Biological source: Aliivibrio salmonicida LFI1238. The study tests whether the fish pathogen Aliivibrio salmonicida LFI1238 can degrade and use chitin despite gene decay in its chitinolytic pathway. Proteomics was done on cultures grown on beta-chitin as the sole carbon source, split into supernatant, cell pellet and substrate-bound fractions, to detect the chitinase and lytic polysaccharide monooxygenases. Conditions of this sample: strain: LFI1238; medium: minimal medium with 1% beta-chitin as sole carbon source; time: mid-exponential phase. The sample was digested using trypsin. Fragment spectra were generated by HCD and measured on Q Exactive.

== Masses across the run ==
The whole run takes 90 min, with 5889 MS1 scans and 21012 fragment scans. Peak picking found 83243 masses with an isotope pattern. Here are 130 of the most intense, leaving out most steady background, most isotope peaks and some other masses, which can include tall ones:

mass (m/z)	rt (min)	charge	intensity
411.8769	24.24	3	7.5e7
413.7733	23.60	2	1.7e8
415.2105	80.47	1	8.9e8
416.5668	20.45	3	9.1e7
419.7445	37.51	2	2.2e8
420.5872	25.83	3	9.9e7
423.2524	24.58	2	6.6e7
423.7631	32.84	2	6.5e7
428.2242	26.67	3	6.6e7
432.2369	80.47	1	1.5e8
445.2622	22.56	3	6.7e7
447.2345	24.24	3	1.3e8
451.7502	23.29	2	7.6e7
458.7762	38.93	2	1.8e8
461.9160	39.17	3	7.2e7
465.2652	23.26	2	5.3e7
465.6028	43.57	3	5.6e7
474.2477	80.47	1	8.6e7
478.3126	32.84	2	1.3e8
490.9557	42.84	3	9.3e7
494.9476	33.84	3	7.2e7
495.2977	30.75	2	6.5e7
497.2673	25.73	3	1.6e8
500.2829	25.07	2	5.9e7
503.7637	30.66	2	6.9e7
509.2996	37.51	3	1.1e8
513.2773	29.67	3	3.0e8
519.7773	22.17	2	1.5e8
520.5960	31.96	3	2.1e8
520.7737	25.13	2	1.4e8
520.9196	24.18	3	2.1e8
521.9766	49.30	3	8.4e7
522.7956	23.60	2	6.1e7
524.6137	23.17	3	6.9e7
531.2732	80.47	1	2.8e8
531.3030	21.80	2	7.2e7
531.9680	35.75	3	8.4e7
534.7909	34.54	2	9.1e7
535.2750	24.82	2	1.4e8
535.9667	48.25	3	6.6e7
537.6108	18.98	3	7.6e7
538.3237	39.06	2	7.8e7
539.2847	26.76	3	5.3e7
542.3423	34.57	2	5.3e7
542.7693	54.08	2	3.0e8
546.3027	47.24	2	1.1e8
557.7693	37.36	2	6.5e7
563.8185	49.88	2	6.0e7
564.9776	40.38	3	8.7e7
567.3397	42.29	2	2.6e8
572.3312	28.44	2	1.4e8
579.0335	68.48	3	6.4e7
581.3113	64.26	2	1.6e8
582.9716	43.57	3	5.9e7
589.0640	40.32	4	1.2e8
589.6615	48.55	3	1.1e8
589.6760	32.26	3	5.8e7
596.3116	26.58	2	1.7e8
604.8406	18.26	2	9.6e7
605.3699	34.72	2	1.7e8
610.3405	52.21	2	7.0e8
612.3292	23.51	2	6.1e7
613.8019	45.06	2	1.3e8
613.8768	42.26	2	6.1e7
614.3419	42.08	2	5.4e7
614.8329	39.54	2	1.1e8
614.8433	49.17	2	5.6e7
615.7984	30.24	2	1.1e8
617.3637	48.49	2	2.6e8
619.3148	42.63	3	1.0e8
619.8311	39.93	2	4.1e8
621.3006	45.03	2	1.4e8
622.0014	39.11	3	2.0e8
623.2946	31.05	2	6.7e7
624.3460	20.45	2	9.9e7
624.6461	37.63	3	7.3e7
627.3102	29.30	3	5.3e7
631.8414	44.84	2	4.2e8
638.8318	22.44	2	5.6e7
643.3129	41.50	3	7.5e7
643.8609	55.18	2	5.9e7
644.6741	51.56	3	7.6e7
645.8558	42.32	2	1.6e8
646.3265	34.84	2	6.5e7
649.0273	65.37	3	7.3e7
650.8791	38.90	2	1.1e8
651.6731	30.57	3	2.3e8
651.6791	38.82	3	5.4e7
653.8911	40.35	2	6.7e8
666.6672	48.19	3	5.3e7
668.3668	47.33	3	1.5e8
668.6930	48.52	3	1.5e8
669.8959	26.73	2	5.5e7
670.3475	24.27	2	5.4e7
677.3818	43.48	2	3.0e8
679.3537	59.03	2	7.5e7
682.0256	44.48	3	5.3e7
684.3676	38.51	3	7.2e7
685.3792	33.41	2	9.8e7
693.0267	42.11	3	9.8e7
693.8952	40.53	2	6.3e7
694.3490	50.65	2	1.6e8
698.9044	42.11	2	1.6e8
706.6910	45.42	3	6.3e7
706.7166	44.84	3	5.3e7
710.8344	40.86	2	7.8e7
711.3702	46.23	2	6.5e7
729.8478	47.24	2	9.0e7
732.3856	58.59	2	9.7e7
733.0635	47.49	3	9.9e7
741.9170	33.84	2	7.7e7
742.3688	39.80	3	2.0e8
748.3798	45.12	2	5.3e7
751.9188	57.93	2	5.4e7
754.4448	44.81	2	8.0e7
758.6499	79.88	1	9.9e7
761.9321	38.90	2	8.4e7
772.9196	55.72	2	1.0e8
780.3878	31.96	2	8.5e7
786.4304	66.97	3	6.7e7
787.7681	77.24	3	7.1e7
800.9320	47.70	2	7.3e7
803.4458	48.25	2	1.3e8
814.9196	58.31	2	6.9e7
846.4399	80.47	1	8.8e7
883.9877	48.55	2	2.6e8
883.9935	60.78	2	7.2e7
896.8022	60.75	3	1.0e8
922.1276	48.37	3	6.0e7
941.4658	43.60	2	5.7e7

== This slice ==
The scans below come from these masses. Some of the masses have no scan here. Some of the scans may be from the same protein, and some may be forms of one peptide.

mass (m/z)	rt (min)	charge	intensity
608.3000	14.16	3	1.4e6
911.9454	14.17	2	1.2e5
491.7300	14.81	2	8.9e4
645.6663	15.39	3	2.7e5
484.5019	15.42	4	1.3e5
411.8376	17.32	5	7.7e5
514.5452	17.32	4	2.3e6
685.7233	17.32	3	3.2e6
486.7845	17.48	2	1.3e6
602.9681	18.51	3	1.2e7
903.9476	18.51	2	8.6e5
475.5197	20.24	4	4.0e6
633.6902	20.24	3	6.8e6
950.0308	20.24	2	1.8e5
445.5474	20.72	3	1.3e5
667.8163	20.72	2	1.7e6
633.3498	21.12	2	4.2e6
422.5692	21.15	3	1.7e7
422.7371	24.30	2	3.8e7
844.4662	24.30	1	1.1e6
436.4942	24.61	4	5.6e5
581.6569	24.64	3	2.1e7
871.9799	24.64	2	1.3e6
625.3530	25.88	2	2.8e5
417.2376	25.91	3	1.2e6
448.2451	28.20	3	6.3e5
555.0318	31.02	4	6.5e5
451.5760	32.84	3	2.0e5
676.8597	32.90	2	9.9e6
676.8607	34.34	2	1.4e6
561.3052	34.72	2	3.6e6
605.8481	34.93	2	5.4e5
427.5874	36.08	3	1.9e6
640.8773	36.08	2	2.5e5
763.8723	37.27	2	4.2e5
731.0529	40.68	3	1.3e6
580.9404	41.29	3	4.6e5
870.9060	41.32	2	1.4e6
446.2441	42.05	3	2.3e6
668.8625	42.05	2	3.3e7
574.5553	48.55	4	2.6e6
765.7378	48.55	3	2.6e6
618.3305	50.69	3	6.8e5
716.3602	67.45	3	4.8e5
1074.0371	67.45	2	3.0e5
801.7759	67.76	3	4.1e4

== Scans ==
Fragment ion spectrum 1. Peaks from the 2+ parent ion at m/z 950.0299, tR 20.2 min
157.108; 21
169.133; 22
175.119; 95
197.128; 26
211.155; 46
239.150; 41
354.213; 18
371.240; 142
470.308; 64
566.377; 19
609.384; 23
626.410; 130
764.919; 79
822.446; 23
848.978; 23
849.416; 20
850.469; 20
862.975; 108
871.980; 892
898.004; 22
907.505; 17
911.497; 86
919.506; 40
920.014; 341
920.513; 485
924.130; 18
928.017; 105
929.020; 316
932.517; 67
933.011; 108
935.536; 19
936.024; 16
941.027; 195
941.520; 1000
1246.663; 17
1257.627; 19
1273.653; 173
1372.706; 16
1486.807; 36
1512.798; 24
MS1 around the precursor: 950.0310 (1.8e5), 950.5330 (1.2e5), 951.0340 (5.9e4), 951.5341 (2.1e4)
Proposed sequence: RVGGSTYQVPVEVRPVR
Match probability: 90%
Peak identities:
ion	m/z
precursor-NH3^2+	941.520
y(16)^2+	871.980
precursor-H2O^2+	941.027
b(12)	1273.653
y(3)	371.240
y(5)	626.410
b(16)^2+	862.975
y(1)	175.119
b(14)^2+	764.919
b(2)-NH3	239.150
int VP	197.128
y(15)^2+	822.446
y(5)-NH3	609.384
int VP-CO	169.133
y(1)-H2O	157.108
b(8)	849.416
y(3)-NH3	354.213

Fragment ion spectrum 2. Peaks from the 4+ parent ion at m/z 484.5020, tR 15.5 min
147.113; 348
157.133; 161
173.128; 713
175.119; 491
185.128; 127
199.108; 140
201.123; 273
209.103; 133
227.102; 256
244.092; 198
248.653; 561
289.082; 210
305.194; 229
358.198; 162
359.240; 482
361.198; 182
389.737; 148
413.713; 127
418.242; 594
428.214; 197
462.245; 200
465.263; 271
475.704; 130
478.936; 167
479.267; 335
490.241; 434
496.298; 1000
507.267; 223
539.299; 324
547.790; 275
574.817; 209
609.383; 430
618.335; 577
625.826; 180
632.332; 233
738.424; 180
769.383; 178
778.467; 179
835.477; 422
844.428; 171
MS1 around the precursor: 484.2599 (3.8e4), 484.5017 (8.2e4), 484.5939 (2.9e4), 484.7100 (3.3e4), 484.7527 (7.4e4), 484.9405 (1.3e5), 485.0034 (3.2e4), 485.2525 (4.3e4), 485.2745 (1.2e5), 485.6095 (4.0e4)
Proposed sequence: LANEMLDASENKGTSVKK
Match probability: 90%
Peak identities:
ion	m/z
y(1)	147.113
y(10)^2+	539.299
y(12)^2+	632.332
y(11)^2+	574.817
b(4)	428.214
a(2)	157.133
b(2)	185.128
Apparently also in the isolation window: RGFEKPEIHAIR [z=3] - y(1) 175.119, y(3) 359.240, b(3) 361.198, b(4) 490.241, y(4) 496.298, y(5) 609.383, b(5) 618.335, y(6) 738.424, y(7) 835.477, b(7) 844.428

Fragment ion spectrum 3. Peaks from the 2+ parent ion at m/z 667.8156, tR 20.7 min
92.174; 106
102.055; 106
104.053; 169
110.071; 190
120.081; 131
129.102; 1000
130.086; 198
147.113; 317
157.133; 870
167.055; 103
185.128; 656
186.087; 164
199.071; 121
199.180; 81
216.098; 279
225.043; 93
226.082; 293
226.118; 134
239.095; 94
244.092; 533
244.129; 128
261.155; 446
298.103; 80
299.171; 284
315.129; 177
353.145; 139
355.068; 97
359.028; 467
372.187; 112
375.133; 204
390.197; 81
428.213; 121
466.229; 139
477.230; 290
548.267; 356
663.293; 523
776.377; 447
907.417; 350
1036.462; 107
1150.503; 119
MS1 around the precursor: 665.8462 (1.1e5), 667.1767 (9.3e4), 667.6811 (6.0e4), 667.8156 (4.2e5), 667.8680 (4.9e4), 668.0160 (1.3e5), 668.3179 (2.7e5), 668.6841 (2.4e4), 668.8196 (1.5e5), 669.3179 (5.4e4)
Relative to scan 2, the neutral mass is about 600.36 Da lighter. Recurring here: scan 2's b(2), b(4) and y(1).
Proposed sequence: LANEMLDASENK
Match probability: 99%
Peak identities:
ion	m/z
y(1)-H2O	129.102
a(2)	157.133
b(2)	185.128
int NE	244.092
y(6)	663.293
y(7)	776.377
y(2)	261.155
y(5)	548.267
y(8)	907.417
y(1)	147.113
int NE-H2O	226.082
y(4)	477.230
b(3)	299.171
int NE-CO	216.098
int NEM	375.133
y(1)-NH3	130.086
int ANE	315.129
imm M	104.053
int AN	186.087
y(2)-NH3	244.129
b(4)	428.213
y(10)	1150.503
y(3)-H2O	372.187
y(9)	1036.462
imm E	102.055
y(3)	390.197

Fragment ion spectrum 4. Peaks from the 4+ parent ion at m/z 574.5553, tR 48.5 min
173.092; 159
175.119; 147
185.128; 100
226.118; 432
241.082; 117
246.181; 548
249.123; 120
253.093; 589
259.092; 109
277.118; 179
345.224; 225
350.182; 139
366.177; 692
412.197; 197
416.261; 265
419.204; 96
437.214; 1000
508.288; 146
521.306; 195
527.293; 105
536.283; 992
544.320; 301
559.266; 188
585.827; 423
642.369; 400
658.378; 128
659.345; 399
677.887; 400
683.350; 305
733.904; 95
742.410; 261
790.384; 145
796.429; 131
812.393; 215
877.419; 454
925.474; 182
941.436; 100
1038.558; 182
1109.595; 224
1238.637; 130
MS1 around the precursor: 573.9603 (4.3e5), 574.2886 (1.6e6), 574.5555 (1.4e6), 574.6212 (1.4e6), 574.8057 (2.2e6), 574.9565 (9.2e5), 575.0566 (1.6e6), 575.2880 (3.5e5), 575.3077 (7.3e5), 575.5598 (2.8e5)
Proposed sequence: DHLAVFEEALENIRPSVEVK
Match probability: 99%
Peak identities:
ion	m/z
b(4)	437.214
b(5)	536.283
b(3)	366.177
b(2)	253.093
y(2)	246.181
y(10)^2+	585.827
y(11)^2+	642.369
y(12)^2+	677.887
b(6)	683.350
y(13)^2+	742.410
b(7)	812.393
y(9)^2+	521.306
int FE	277.118
a(5)	508.288
y(6)	658.378
int FE-CO	249.123
int EE-H2O	241.082
int EE	259.092
int LA	185.128
b(8)	941.436
b(4)-H2O	419.204
Apparently also in the isolation window: ATPQWFISMDQAGLR [z=3] - b(2) 173.092, y(1) 175.119, y(3) 345.224, y(4) 416.261, y(5) 544.320, y(6) 659.345, y(7) 790.384, y(8) 877.419

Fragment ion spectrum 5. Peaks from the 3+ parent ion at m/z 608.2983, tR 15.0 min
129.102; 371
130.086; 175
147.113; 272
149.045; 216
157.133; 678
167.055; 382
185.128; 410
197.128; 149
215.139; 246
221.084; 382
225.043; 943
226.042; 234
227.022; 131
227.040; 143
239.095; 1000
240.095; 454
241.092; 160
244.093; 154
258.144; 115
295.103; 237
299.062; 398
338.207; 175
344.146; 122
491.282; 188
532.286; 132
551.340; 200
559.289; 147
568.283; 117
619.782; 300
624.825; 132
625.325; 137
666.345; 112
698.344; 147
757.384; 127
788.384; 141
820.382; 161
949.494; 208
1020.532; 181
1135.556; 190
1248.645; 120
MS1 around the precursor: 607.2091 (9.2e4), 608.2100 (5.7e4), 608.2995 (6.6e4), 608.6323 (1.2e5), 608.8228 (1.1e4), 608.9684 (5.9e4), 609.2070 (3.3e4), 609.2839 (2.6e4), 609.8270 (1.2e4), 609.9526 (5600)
Proposed sequence: LANEM(ox)LDASENKGTSVK
Match probability: 99%
Peak identities:
ion	m/z
a(2)	157.133
b(2)	185.128
y(1)-H2O	129.102
y(1)	147.113
y(9)	949.494
y(11)	1135.556
y(5)	491.282
y(10)	1020.532
y(1)-NH3	130.086
y(13)^2+	698.344
y(12)^2+ 13C	625.325
y(12)^2+	624.825
y(12)	1248.645
y(11)^2+	568.283
y(13)-CH4SO^2+	666.345

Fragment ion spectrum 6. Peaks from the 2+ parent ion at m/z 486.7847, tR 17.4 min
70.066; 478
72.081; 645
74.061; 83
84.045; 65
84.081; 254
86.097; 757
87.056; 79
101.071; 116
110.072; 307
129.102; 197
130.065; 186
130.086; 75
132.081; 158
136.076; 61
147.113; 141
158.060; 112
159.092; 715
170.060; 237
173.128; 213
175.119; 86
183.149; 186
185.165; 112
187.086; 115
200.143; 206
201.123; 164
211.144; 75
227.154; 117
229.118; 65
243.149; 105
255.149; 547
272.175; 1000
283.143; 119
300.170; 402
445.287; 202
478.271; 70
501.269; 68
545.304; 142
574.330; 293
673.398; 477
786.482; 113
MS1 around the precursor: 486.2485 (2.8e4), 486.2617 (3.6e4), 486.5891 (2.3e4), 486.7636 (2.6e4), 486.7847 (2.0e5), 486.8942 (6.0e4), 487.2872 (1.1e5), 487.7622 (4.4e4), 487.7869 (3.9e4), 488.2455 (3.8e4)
Proposed sequence: WLVEAARK
Match probability: 99%
Peak identities:
ion	m/z
a(2)	272.175
imm L/I	86.097
imm W	159.092
imm V	72.081
y(6)	673.398
b(2)	300.170
y(5)	574.330
imm K-NH3	84.081
y(4)	445.287
y(1)-H2O	129.102
int VE-CO	201.123
y(1)	147.113
y(7)	786.482
y(1)-NH3	130.086
precursor-NH3^2+	478.271
imm E-H2O	84.045
int VE	229.118

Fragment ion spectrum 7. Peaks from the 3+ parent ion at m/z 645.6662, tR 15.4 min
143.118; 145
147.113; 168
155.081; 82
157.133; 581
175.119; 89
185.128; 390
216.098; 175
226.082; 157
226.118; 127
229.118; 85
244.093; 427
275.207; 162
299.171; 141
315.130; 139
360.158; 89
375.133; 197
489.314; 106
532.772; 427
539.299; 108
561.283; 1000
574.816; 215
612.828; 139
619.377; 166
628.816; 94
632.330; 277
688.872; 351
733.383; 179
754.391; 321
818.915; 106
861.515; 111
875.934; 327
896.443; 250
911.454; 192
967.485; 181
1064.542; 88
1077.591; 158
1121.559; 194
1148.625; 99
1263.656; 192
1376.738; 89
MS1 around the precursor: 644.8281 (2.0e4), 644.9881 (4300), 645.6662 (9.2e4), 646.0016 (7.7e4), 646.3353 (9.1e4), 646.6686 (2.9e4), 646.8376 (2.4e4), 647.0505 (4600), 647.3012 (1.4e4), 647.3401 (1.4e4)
Same neutral mass as scan 2, at another charge and at about the same time. The peaks in common include that scan's b(2), y(1), y(10)^2+, y(11)^2+ and y(12)^2+.
Proposed sequence: LANEMLDASENKGTSVKK
Match probability: 99%
Peak identities:
ion	m/z
a(2)	157.133
int NE	244.093
b(2)	185.128
y(13)^2+	688.872
y(16)^2+	875.934
y(14)^2+	754.391
y(12)^2+	632.330
y(11)^2+	574.816
int NEM	375.133
y(12)	1263.656
y(17)^2+	911.454
int NE-CO	216.098
y(1)	147.113
y(6)	619.377
y(2)	275.207
y(10)	1077.591
int NE-H2O	226.082
b(3)	299.171
int ANE	315.130
y(8)	861.515
y(10)^2+	539.299
y(15)^2+	818.915
y(11)	1148.625
y(13)	1376.738
int MLD	360.158
int LD	229.118

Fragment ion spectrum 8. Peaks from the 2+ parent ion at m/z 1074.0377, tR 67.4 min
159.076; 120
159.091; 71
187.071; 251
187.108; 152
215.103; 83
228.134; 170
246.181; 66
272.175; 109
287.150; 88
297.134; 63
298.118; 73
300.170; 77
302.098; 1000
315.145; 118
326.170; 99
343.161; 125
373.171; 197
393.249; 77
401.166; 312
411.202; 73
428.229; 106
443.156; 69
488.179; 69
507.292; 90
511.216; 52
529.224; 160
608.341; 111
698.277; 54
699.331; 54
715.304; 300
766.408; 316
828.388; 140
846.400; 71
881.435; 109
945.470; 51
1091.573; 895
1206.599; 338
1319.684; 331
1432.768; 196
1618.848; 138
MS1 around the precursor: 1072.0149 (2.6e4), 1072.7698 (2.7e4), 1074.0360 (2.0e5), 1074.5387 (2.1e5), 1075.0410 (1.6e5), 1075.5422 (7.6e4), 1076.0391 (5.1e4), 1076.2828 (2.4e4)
Proposed sequence: DADVQWIIDPLDGTTNFVK
Match probability: 99%
Peak identities:
ion	m/z
b(3)	302.098
y(10)	1091.573
y(11)	1206.599
y(12)	1319.684
y(7)	766.408
b(4)	401.166
b(6)	715.304
b(2)	187.071
a(4)	373.171
y(13)	1432.768
int VQ	228.134
b(5)	529.224
int DV-CO	187.108
b(7)	828.388
y(14)	1618.848
int DVQ	343.161
a(2)	159.076
int QW	315.145
y(5)	608.341
y(8)	881.435
int WI-CO	272.175
int QWI	428.229
int IDP	326.170
y(4)	507.292
int QW-CO	287.150
int DV	215.103
y(3)	393.249
int WI	300.170
imm W	159.091
y(2)	246.181
b(6)-NH3	698.277
b(5)-H2O	511.216

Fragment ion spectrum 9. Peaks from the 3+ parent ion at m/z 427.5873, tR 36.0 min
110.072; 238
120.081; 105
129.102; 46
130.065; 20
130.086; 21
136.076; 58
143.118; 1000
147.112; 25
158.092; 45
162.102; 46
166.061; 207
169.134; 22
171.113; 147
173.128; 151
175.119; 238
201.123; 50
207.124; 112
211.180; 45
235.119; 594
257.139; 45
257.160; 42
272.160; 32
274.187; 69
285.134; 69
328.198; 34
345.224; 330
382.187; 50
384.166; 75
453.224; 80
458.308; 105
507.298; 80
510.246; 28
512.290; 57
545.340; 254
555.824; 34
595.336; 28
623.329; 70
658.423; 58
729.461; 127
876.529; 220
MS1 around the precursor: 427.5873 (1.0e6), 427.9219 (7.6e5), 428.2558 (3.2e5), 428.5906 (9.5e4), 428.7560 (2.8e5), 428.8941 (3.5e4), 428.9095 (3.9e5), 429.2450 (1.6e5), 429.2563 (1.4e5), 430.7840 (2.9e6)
Proposed sequence: GIPHFAISIAVR
Match probability: 99%
Peak identities:
ion	m/z
a(2)	143.118
int PH	235.119
y(3)	345.224
y(5)	545.340
imm H	110.072
y(1)	175.119
y(8)	876.529
int IS-CO	173.128
b(2)	171.113
y(7)	729.461
int PH-CO	207.124
y(4)	458.308
imm F	120.081
y(9)^2+	507.298
int PHFA	453.224
b(6)	623.329
int HF	285.134
y(2)	274.187
y(6)	658.423
int PHF	382.187
int IS	201.123
y(1)-NH3	158.092
int HF-CO	257.139
y(2)-NH3	257.160
y(3)-NH3	328.198
y(10)^2+	555.824
int AIS	272.160
a(6)	595.336

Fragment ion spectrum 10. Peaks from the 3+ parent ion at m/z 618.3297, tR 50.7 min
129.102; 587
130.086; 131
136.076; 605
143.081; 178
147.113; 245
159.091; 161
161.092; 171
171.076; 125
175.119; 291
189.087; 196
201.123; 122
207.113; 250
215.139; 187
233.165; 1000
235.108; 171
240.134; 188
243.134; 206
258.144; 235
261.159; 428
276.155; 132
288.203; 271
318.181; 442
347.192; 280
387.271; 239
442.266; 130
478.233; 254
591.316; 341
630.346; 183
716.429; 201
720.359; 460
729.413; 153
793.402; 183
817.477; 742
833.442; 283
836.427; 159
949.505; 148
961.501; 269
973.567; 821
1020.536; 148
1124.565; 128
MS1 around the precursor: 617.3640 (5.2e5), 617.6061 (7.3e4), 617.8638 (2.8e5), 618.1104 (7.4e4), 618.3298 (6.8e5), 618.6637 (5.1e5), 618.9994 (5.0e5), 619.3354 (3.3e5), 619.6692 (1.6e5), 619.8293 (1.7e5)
Proposed sequence: STAEKIVYGALELMAEK
Match probability: 99%
Peak identities:
ion	m/z
imm Y	136.076
y(1)-H2O	129.102
y(6)	720.359
y(5)	591.316
y(7)	833.442
y(3)	347.192
y(9)	961.501
y(4)	478.233
y(1)	147.113
y(2)-H2O	258.144
b(2)	189.087
b(6)	630.346
a(2)	161.092
b(7)	729.413
b(9)	949.505
b(10)	1020.536
y(2)	276.155
y(1)-NH3	130.086
int AEKI	442.266
y(10)	1124.565
b(2)-H2O	171.076

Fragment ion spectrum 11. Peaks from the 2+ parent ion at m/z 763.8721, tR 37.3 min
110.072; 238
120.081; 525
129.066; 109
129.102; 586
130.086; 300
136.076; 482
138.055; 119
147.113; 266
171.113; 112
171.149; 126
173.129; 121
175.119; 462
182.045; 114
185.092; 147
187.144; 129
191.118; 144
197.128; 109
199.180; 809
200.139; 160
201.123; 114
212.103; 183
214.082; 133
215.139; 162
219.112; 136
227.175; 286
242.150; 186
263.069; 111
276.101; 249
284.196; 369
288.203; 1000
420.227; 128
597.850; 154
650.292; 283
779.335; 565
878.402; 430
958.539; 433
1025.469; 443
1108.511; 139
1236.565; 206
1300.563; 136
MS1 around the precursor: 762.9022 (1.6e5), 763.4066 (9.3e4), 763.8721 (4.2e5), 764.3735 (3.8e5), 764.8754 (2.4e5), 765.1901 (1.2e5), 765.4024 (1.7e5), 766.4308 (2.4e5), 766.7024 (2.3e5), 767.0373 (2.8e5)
Proposed sequence: ILGAM(ox)FVEC(cam)SDIR
Match probability: 99%
Peak identities:
ion	m/z
y(2)	288.203
a(2)	199.180
y(6)	779.335
imm F	120.081
y(1)	175.119
y(8)	1025.469
y(7)	878.402
b(3)	284.196
b(2)	227.175
y(5)	650.292
int GAM(ox)	276.101
y(11)-CH4SO	1236.565
int LGA	242.150
y(9)-CH4SO	1108.511
y(11)	1300.563
int LG	171.113
int GA	129.066

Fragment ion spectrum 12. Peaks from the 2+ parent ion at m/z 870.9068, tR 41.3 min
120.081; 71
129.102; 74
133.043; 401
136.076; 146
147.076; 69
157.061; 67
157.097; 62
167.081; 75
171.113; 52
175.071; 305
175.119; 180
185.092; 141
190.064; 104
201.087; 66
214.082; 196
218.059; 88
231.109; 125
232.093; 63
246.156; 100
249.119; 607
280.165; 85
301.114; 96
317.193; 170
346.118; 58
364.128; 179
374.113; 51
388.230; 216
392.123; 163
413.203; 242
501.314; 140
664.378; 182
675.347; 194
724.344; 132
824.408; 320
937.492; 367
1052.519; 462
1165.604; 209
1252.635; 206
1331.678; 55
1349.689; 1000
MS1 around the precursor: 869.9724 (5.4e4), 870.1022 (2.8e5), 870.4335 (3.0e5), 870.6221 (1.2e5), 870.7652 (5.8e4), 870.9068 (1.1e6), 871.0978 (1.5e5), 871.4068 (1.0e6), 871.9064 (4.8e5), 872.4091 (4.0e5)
Proposed sequence: SSGC(cam)PSLDLC(cam)YLAAAR
Match probability: 99%
Peak identities:
ion	m/z
y(12)	1349.689
y(9)	1052.519
imm C(cam)	133.043
y(8)	937.492
y(7)	824.408
b(2)	175.071
int PSLD	413.203
y(4)	388.230
y(10)	1165.604
y(11)	1252.635
b(3)-H2O	214.082
y(12)^2+	675.347
y(6)	664.378
y(1)	175.119
a(4)	364.128
y(3)	317.193
b(4)	392.123
imm Y	136.076
int PS	185.092
y(5)	501.314
int GC(cam)-CO	190.064
y(2)	246.156
int GC(cam)	218.059
int PS-H2O	167.081
a(2)	147.076
b(2)-H2O	157.061
b(3)	232.093
int PS-CO	157.097
y(12)-H2O	1331.678
b(4)-H2O	374.113

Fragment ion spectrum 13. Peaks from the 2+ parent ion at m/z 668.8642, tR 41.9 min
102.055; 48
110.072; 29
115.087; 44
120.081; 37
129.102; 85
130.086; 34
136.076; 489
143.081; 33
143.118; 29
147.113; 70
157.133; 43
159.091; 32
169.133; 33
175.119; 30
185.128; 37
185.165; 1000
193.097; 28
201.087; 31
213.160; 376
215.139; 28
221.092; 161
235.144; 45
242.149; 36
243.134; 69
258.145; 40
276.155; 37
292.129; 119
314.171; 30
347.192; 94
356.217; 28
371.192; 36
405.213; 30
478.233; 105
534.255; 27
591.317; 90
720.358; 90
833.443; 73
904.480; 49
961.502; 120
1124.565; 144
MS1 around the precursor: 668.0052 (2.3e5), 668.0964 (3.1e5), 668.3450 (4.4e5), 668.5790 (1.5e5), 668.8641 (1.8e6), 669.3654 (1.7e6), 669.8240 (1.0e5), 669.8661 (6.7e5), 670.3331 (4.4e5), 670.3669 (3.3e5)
Compared with scan 10, this peptide measures about 516.25 Da lighter. The peaks in common include that scan's y(2), y(3), y(4), y(5), y(6), y(7), y(9) and y(10). Shifted by that mass: scan 10's b(7) to 213.160 (b(2) here).
Proposed sequence: IVYGALELMAEK
Match probability: 99%
Peak identities:
ion	m/z
a(2)	185.165
imm Y	136.076
b(2)	213.160
int YG	221.092
y(10)	1124.565
y(9)	961.502
int YGA	292.129
y(4)	478.233
y(3)	347.192
y(5)	591.317
y(6)	720.358
y(1)-H2O	129.102
y(7)	833.443
y(1)	147.113
int LE	243.134
y(8)	904.480
imm E	102.055
int AL-CO	157.133
y(2)-H2O	258.145
y(2)	276.155
int AL	185.128
int GAL	242.149
int GALE	371.192
y(1)-NH3	130.086
int AE	201.087
int YGAL	405.213
int ALE	314.171
int LEL	356.217
int LE-CO	215.139
int YG-CO	193.097

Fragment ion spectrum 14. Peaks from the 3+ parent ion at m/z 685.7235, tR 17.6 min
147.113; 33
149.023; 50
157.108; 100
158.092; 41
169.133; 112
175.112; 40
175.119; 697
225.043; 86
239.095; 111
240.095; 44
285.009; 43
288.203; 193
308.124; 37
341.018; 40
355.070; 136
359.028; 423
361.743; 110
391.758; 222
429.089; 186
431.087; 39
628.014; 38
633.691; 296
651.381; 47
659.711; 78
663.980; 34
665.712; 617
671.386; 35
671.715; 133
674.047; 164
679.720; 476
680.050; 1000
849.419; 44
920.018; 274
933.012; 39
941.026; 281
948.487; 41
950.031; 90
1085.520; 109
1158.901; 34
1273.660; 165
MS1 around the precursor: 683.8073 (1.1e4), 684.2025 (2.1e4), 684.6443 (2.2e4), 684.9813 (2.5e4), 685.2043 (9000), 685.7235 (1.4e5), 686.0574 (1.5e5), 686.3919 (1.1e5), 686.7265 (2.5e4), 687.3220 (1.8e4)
Relative to scan 1, this peptide measures about 156.10 Da heavier. Recurring here: that scan's b(8), b(12) and y(1). Shifted by that mass, divided by the ion's charge: that scan's b(16)^2+ to 941.026 (b(17)^2+ here), y(16)^2+ to 950.031 (y(17)^2+ here).
Proposed sequence: RVGGSTYQVPVEVRPVRR
Match probability: 90%
Peak identities:
ion	m/z
precursor-NH3^3+	680.050
y(1)	175.119
precursor-H2O^3+	679.720
y(17)^3+	633.691
b(17)^2+	941.026
y(6)^2+	391.758
b(12)	1273.660
y(1)-H2O	157.108
y(17)^2+	950.031
b(8)	849.419
y(1)-NH3	158.092
b(9)	948.487

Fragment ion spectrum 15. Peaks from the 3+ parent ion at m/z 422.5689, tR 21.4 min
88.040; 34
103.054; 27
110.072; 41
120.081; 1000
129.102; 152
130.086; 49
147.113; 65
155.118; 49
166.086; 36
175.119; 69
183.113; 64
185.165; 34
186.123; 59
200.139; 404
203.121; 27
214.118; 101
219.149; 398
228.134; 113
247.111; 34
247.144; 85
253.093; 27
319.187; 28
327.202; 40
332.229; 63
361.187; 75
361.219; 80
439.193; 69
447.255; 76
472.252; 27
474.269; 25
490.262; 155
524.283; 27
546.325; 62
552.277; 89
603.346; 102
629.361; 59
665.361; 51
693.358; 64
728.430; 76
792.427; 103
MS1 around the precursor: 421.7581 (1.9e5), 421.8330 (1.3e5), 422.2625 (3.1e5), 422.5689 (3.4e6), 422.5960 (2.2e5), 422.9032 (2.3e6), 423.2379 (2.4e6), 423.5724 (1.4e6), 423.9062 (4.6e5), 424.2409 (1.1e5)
Proposed sequence: FVNIVM(ox)VDGKK
Match probability: 99%
Peak identities:
ion	m/z
imm F	120.081
int NI-CO	200.139
a(2)	219.149
y(1)-H2O	129.102
int NI	228.134
y(7)	792.427
int VN	214.118
b(2)	247.144
y(4)	447.255
y(7)-CH4SO	728.430
b(3)	361.187
y(1)	147.113
y(6)	693.358
y(3)	332.229
y(5)	546.325
int GK	186.123
y(6)-CH4SO	629.361
y(1)-NH3	130.086
int VNI	327.202
int VM(ox)	247.111
imm D	88.040
b(4)	474.269

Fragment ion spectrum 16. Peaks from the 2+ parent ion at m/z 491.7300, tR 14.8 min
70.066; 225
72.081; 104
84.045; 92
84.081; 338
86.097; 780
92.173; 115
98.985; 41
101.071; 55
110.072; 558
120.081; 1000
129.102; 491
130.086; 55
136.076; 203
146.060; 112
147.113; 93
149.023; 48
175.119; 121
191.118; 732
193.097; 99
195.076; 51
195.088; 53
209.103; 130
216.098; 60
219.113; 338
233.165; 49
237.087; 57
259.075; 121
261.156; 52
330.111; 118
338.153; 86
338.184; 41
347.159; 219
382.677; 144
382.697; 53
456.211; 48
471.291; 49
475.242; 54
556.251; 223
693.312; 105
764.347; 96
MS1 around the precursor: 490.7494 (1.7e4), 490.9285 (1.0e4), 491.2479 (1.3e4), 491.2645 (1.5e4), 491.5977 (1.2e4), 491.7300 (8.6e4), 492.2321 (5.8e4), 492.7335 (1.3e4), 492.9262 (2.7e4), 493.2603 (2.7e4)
Proposed sequence: AFAHYRW(diox)
Match probability: 90%
Peak identities:
ion	m/z
imm F	120.081
a(2)	191.118
imm H	110.072
b(2)	219.113
y(3)	556.251
y(4)^2+	347.159
imm Y	136.076
y(5)^2+	382.677
int AH	209.103
y(4)	693.312
y(5)	764.347
y(1)	237.087
y(6)^2+	456.211

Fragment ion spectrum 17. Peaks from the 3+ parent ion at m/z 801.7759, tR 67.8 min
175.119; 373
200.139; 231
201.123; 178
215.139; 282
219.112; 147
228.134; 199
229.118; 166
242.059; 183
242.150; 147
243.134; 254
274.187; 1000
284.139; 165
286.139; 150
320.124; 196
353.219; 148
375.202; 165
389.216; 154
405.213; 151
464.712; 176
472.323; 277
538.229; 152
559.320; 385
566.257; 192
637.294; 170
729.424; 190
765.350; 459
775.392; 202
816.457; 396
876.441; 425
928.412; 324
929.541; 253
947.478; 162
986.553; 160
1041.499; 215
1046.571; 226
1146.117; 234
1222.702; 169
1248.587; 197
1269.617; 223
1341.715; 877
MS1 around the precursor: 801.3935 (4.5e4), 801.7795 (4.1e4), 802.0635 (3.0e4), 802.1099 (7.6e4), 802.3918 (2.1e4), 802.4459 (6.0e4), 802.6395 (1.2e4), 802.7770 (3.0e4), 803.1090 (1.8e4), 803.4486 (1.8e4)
Proposed sequence: IDGFFALGLKPWEISAADLIAR
Match probability: 90%
Peak identities:
ion	m/z
y(12)	1341.715
y(8)	816.457
y(1)	175.119
y(4)	472.323
y(9)	929.541
int DGF	320.124
y(7)	729.424
a(2)	201.123
b(2)	229.118
int FALG	389.216
b(3)	286.139
int ALG	242.150

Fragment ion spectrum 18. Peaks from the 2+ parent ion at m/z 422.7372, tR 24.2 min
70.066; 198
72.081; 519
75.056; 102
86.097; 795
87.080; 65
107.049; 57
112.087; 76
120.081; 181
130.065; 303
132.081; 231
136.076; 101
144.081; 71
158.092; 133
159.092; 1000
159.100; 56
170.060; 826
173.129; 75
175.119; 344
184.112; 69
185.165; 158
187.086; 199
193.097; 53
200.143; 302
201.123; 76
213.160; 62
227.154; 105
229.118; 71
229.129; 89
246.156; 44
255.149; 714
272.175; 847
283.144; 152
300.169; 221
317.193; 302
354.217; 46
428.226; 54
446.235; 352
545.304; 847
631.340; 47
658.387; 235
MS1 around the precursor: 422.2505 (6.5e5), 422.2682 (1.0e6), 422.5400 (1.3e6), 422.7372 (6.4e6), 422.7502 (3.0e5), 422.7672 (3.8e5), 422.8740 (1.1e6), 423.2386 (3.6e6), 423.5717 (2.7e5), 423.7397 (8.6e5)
Against scan 6, the neutral mass is about 128.10 Da lighter. Recurring here: scan 6's b(2). Shifted by that mass: that scan's y(4) to 317.193 (y(3) here), y(5) to 446.235 (y(4) here), y(6) to 545.304 (y(5) here), y(7) to 658.387 (y(6) here).
Proposed sequence: WLVEAAR
Match probability: 99%
Peak identities:
ion	m/z
imm W	159.092
a(2)	272.175
y(5)	545.304
imm L/I	86.097
imm V	72.081
y(4)	446.235
y(1)	175.119
y(3)	317.193
y(6)	658.387
b(2)	300.169
int LV-CO	185.165
y(1)-NH3	158.092
y(2)-NH3	229.129
imm R-NH3	112.087
int VE-CO	201.123
int VE	229.118
int LV	213.160
y(4)-H2O	428.226
y(2)	246.156

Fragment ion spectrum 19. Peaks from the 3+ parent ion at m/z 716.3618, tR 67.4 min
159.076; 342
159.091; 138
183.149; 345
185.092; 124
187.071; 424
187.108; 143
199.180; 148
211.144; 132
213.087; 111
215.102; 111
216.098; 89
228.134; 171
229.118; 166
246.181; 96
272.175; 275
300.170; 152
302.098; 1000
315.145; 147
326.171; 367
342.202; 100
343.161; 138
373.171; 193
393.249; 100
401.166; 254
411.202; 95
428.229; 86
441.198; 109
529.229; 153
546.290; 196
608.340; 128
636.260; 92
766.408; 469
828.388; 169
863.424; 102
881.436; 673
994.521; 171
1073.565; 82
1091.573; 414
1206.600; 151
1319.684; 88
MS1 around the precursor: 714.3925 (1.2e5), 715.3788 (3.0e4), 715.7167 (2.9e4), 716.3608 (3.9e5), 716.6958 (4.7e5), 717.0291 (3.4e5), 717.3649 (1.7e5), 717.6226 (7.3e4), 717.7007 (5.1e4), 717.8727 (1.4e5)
Same neutral mass as scan 8, at another charge and at about the same time. Recurring here: that scan's y(2), y(3), y(5), y(7), y(8), y(10), y(11) and y(12).
Proposed sequence: DADVQWIIDPLDGTTNFVK
Match probability: 99%
Peak identities:
ion	m/z
b(3)	302.098
y(8)	881.436
y(7)	766.408
b(2)	187.071
y(10)	1091.573
int IDP	326.171
int PL-CO	183.149
a(2)	159.076
int WI-CO	272.175
b(4)	401.166
y(10)^2+	546.290
a(4)	373.171
y(9)	994.521
int VQ	228.134
b(7)	828.388
int ID	229.118
b(5)	529.229
int WI	300.170
y(11)	1206.600
int QW	315.145
int DV-CO	187.108
int DVQ	343.161
imm W	159.091
int PL	211.144
y(5)	608.340
int DP-CO	185.092
int DV	215.102
int DP	213.087
int DPLD	441.198
y(8)-H2O	863.424
int IID	342.202
y(3)	393.249
y(2)	246.181
int TN	216.098
y(12)	1319.684
int QWI	428.229
y(10)-H2O	1073.565

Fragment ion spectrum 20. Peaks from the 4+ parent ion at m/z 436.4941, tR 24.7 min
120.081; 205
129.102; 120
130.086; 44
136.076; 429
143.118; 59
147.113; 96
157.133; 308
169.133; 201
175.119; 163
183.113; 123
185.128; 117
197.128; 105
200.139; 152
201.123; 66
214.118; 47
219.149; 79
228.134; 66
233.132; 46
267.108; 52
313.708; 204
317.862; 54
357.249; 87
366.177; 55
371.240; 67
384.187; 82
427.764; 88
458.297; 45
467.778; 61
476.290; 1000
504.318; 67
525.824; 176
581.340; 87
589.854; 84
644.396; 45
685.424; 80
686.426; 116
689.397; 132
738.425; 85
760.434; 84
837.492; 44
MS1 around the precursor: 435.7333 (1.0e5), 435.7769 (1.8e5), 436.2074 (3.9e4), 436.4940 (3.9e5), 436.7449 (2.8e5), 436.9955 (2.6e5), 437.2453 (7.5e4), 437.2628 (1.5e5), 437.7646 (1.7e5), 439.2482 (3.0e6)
Proposed sequence: VGGSTYQVPVEVRPVR
Match probability: 99%
Peak identities:
ion	m/z
y(8)^2+	476.290
imm Y	136.076
y(5)^2+	313.708
int VP-CO	169.133
y(9)^2+	525.824
y(1)	175.119
int QV-CO	200.139
a(2)	129.102
int VP	197.128
y(7)^2+	427.764
y(10)-NH3^2+	581.340
y(6)-NH3	738.425
y(10)^2+	589.854
b(5)-H2O	384.187
y(3)	371.240
int QV	228.134
y(8)-NH3^2+	467.778
y(8)^3+	317.862
b(3)	214.118
y(7)-NH3	837.492

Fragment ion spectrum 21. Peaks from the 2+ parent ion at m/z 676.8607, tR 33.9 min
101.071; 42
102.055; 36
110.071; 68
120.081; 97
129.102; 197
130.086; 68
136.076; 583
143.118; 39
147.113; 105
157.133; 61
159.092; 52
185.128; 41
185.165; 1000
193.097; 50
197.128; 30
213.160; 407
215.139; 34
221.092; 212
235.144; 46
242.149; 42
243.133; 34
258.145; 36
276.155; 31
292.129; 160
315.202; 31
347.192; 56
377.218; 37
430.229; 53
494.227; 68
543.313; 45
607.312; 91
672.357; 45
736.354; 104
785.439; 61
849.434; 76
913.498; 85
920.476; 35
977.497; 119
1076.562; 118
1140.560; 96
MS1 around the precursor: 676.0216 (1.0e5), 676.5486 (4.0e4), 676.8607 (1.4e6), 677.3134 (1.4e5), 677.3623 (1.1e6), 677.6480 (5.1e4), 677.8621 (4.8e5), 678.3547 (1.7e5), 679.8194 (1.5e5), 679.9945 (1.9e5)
Compared with scan 13, the neutral mass is about 15.99 Da heavier. The peaks in common include scan 13's b(2), y(1), y(2) and y(3). Shifted by that mass: scan 13's y(4) to 494.227, y(5) to 607.312, y(6) to 736.354, y(7) to 849.434, y(8) to 920.476.
Proposed sequence: IVYGALELM(ox)AEK
Match probability: 99%
Peak identities:
ion	m/z
a(2)	185.165
imm Y	136.076
b(2)	213.160
int YG	221.092
y(1)-H2O	129.102
int YGA	292.129
y(9)	977.497
y(10)-CH4SO	1076.562
y(1)	147.113
y(6)	736.354
y(10)	1140.560
y(5)	607.312
y(9)-CH4SO	913.498
y(7)	849.434
y(4)	494.227
y(1)-NH3	130.086
y(7)-CH4SO	785.439
int AL-CO	157.133
y(3)	347.192
y(4)-CH4SO	430.229
int YG-CO	193.097
y(6)-CH4SO	672.357
y(5)-CH4SO	543.313
int GAL	242.149
int AL	185.128
imm E	102.055
y(2)-H2O	258.145
y(8)	920.476
int LE	243.133
int LE-CO	215.139
y(2)	276.155

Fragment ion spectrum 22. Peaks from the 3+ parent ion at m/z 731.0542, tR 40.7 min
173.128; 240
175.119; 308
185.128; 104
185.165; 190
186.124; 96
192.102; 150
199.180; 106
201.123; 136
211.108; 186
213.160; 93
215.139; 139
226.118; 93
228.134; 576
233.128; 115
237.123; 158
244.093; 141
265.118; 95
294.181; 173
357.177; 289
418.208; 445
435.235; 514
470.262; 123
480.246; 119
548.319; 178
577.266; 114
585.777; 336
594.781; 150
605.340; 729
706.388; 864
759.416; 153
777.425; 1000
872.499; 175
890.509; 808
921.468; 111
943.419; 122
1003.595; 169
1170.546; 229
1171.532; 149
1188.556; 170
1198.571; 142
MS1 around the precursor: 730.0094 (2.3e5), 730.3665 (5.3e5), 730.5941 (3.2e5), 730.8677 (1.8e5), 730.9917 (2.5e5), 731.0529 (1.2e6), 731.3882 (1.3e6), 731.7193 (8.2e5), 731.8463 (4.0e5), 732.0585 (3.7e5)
Proposed sequence: VQELKDMNETILATGLPYR
Match probability: 99%
Peak identities:
ion	m/z
y(7)	777.425
y(6)	706.388
y(8)	890.509
y(5)	605.340
b(2)	228.134
y(3)	435.235
y(3)-NH3	418.208
b(10)-H2O^2+	585.777
y(1)	175.119
b(3)	357.177
b(10)-H2O	1170.546
b(2)-NH3	211.108
y(4)	548.319
y(8)-H2O	872.499
b(10)	1188.556
y(9)	1003.595
y(7)-H2O	759.416
b(10)^2+	594.781
b(10)-NH3	1171.532
int NE	244.093
int TI	215.139
b(4)	470.262
int LA	185.128

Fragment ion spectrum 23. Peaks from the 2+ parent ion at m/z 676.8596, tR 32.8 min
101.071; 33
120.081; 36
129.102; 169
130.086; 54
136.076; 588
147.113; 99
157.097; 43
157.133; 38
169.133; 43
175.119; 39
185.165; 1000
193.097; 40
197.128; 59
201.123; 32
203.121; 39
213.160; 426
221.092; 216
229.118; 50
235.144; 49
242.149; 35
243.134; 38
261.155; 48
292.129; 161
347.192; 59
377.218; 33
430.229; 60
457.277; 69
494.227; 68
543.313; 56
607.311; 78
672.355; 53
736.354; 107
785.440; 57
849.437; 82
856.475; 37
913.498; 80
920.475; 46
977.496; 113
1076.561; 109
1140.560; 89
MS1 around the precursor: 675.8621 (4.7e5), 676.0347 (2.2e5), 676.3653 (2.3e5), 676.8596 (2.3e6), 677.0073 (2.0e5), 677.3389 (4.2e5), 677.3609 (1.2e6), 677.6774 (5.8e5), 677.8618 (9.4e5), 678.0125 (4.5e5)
Same precursor as scan 21. Shared peaks include scan 21's y(3), y(4), y(5), y(6), y(7), y(8), y(9) and y(10).
Proposed sequence: IVYGALELM(ox)AEK
Match probability: 99%
Peak identities:
ion	m/z
a(2)	185.165
imm Y	136.076
b(2)	213.160
int YG	221.092
y(1)-H2O	129.102
int YGA	292.129
y(9)	977.496
y(10)-CH4SO	1076.561
y(6)	736.354
y(1)	147.113
y(10)	1140.560
y(7)	849.437
y(9)-CH4SO	913.498
y(5)	607.311
y(4)	494.227
y(4)-CH4SO	430.229
y(3)	347.192
y(7)-CH4SO	785.440
y(5)-CH4SO	543.313
y(1)-NH3	130.086
y(6)-CH4SO	672.355
y(8)	920.475
int YG-CO	193.097
int LE	243.134
y(8)-CH4SO	856.475
int GAL	242.149

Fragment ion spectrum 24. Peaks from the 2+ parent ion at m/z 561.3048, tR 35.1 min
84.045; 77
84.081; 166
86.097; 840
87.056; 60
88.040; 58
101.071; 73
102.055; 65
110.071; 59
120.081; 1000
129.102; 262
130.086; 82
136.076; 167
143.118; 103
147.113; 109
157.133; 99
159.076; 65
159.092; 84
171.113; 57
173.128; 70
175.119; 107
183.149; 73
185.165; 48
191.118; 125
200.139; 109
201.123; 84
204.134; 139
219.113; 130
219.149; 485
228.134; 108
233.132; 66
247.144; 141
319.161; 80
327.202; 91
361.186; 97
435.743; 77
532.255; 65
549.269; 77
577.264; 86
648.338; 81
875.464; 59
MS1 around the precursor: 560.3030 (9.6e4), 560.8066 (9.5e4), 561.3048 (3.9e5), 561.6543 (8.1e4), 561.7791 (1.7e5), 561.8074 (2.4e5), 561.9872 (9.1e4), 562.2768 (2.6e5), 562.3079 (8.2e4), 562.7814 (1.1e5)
Against scan 15, this peptide measures about 144.09 Da lighter. The peaks in common include that scan's b(2), b(3) and y(1). Shifted by that mass: that scan's y(6) to 549.269 (y(5) here), y(7) to 648.338 (y(6) here).
Proposed sequence: FVNIVMVDGK
Match probability: 99%
Peak identities:
ion	m/z
imm F	120.081
imm L/I	86.097
a(2)	219.149
y(1)-H2O	129.102
imm K-NH3	84.081
b(2)	247.144
y(2)	204.134
y(1)	147.113
int NI-CO	200.139
int NI	228.134
b(3)	361.186
int VNI	327.202
y(1)-NH3	130.086
y(6)	648.338
y(3)	319.161
y(5)	549.269
imm N	87.056
y(8)	875.464
imm D	88.040

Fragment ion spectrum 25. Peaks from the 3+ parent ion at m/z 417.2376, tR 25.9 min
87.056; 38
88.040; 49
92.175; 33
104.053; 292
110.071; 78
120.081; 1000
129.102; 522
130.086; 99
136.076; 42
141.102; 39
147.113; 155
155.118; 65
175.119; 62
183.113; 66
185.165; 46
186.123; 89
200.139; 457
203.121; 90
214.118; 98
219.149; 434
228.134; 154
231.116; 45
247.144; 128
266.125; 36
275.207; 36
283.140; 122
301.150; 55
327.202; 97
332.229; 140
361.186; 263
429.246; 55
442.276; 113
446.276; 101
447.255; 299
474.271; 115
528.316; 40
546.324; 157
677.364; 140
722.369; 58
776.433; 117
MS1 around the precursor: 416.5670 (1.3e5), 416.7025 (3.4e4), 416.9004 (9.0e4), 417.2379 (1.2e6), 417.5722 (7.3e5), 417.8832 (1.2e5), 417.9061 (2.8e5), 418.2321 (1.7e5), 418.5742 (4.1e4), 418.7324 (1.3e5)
Against scan 15, this peptide measures about 15.99 Da lighter. The peaks in common include scan 15's b(2), b(3), b(4), y(1), y(3), y(4) and y(5). Moved by the same mass: scan 15's y(6) to 677.364, y(7) to 776.433.
Proposed sequence: FVNIVMVDGKK
Match probability: 99%
Peak identities:
ion	m/z
imm F	120.081
y(1)-H2O	129.102
int NI-CO	200.139
a(2)	219.149
y(4)	447.255
imm M	104.053
b(3)	361.186
y(5)	546.324
y(1)	147.113
int NI	228.134
y(3)	332.229
y(6)	677.364
b(2)	247.144
y(7)	776.433
b(4)	474.271
a(4)	446.276
y(1)-NH3	130.086
int VN	214.118
int VNI	327.202
int VM-CO	203.121
int GK	186.123
y(4)-H2O	429.246
int DGK	301.150
imm D	88.040
int VM	231.116
y(5)-H2O	528.316
imm N	87.056
y(2)	275.207

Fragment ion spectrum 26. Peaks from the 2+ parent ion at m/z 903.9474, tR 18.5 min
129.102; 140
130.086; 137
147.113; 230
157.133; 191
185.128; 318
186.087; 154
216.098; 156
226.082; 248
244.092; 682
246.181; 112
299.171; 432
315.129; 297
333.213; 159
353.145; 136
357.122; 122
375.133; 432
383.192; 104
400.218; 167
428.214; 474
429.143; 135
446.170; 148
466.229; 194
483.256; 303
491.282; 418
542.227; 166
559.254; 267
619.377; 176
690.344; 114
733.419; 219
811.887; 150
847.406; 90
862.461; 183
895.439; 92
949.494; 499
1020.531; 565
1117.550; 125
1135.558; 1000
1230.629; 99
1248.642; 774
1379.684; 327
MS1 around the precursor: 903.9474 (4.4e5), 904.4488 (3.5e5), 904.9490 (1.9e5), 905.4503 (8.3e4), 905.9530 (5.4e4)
Against scan 5, the neutral mass is about 15.99 Da lighter. The peaks in common include that scan's b(2), y(1), y(5), y(9), y(10), y(11) and y(12). Shifted by that mass, divided by the ion's charge: scan 5's y(13)^2+ to 690.344.
Proposed sequence: LANEMLDASENKGTSVK
Match probability: 99%
Peak identities:
ion	m/z
y(11)	1135.558
y(12)	1248.642
int NE	244.092
y(10)	1020.531
y(9)	949.494
b(4)	428.214
b(3)	299.171
int NEM	375.133
y(5)	491.282
y(13)	1379.684
b(2)	185.128
int ANE	315.129
b(5)	559.254
int NE-H2O	226.082
y(1)	147.113
y(7)	733.419
a(2)	157.133
y(8)	862.461
y(6)	619.377
a(4)	400.218
b(5)-NH3	542.227
y(3)	333.213
int NE-CO	216.098
int AN	186.087
y(15)^2+	811.887
int ANEM	446.170
y(1)-H2O	129.102
y(1)-NH3	130.086
y(11)-H2O	1117.550
int NEM-H2O	357.122
y(13)^2+	690.344
y(2)	246.181
y(12)-H2O	1230.629
precursor-NH3^2+	895.439
y(16)^2+	847.406

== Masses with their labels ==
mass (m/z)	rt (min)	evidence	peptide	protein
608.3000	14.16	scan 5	LANEM(ox)LDASENKGTSVK	rpsG
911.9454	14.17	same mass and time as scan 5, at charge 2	LANEM(ox)LDASENKGTSVK	rpsG
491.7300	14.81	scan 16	AFAHYRW(diox)	rpsG
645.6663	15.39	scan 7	LANEMLDASENKGTSVKK	rpsG
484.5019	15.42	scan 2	LANEMLDASENKGTSVKK	rpsG
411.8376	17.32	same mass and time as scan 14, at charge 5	RVGGSTYQVPVEVRPVRR	rpsG
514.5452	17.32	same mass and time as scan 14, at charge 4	RVGGSTYQVPVEVRPVRR	rpsG
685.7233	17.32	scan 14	RVGGSTYQVPVEVRPVRR	rpsG
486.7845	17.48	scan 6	WLVEAARK	rpsG
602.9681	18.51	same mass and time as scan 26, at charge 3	LANEMLDASENKGTSVK	rpsG
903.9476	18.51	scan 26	LANEMLDASENKGTSVK	rpsG
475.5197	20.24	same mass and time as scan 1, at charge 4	RVGGSTYQVPVEVRPVR	rpsG
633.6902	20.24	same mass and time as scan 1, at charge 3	RVGGSTYQVPVEVRPVR	rpsG
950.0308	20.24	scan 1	RVGGSTYQVPVEVRPVR	rpsG
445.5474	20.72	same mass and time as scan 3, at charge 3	LANEMLDASENK	rpsG
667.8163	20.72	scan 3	LANEMLDASENK	rpsG
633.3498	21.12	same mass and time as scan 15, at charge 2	FVNIVM(ox)VDGKK	rpsG
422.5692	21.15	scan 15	FVNIVM(ox)VDGKK	rpsG
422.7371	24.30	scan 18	WLVEAAR	rpsG
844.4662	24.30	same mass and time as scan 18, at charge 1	WLVEAAR	rpsG
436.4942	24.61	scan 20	VGGSTYQVPVEVRPVR	rpsG
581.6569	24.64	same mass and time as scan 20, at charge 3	VGGSTYQVPVEVRPVR	rpsG
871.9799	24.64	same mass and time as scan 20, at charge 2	VGGSTYQVPVEVRPVR	rpsG
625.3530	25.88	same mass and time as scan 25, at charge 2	FVNIVMVDGKK	rpsG
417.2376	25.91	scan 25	FVNIVMVDGKK	rpsG
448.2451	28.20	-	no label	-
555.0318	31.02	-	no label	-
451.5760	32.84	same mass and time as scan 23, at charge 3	IVYGALELM(ox)AEK	rpsG
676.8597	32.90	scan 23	IVYGALELM(ox)AEK	rpsG
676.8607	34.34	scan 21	IVYGALELM(ox)AEK	rpsG
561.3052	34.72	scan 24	FVNIVMVDGK	rpsG
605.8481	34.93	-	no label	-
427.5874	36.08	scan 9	GIPHFAISIAVR	suhB
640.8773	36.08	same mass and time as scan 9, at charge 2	GIPHFAISIAVR	suhB
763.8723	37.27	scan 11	ILGAM(ox)FVEC(cam)SDIR	suhB
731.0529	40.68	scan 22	VQELKDMNETILATGLPYR	suhB
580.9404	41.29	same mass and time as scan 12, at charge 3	SSGC(cam)PSLDLC(cam)YLAAAR	suhB
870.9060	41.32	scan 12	SSGC(cam)PSLDLC(cam)YLAAAR	suhB
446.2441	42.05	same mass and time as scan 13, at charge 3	IVYGALELMAEK	rpsG
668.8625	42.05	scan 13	IVYGALELMAEK	rpsG
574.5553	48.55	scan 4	DHLAVFEEALENIRPSVEVK	rpsG
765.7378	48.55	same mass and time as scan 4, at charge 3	DHLAVFEEALENIRPSVEVK	rpsG
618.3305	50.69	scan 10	STAEKIVYGALELMAEK	rpsG
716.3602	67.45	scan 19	DADVQWIIDPLDGTTNFVK	suhB
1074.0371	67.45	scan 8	DADVQWIIDPLDGTTNFVK	suhB
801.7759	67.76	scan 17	IDGFFALGLKPWEISAADLIAR	suhB

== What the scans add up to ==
- Scans 1, 2, 3, 4, 5, 6, 7, 10, 13, 14, 15, 16, 18, 20, 21, 23, 24, 25 and 26: 14 peptides of Small ribosomal subunit protein uS7 (rpsG, B6EPR6). These scans cover residues 26-53, 57-76, 79-96, 103-110, 120-137 and 150-156 of its 156 residues.
- Scans 8, 9, 11, 12, 17, 19 and 22: 6 peptides of Inositol-1-monophosphatase (suhB, B6EGX2). These scans cover residues 93-123, 159-177 and 188-238 of its 284 residues.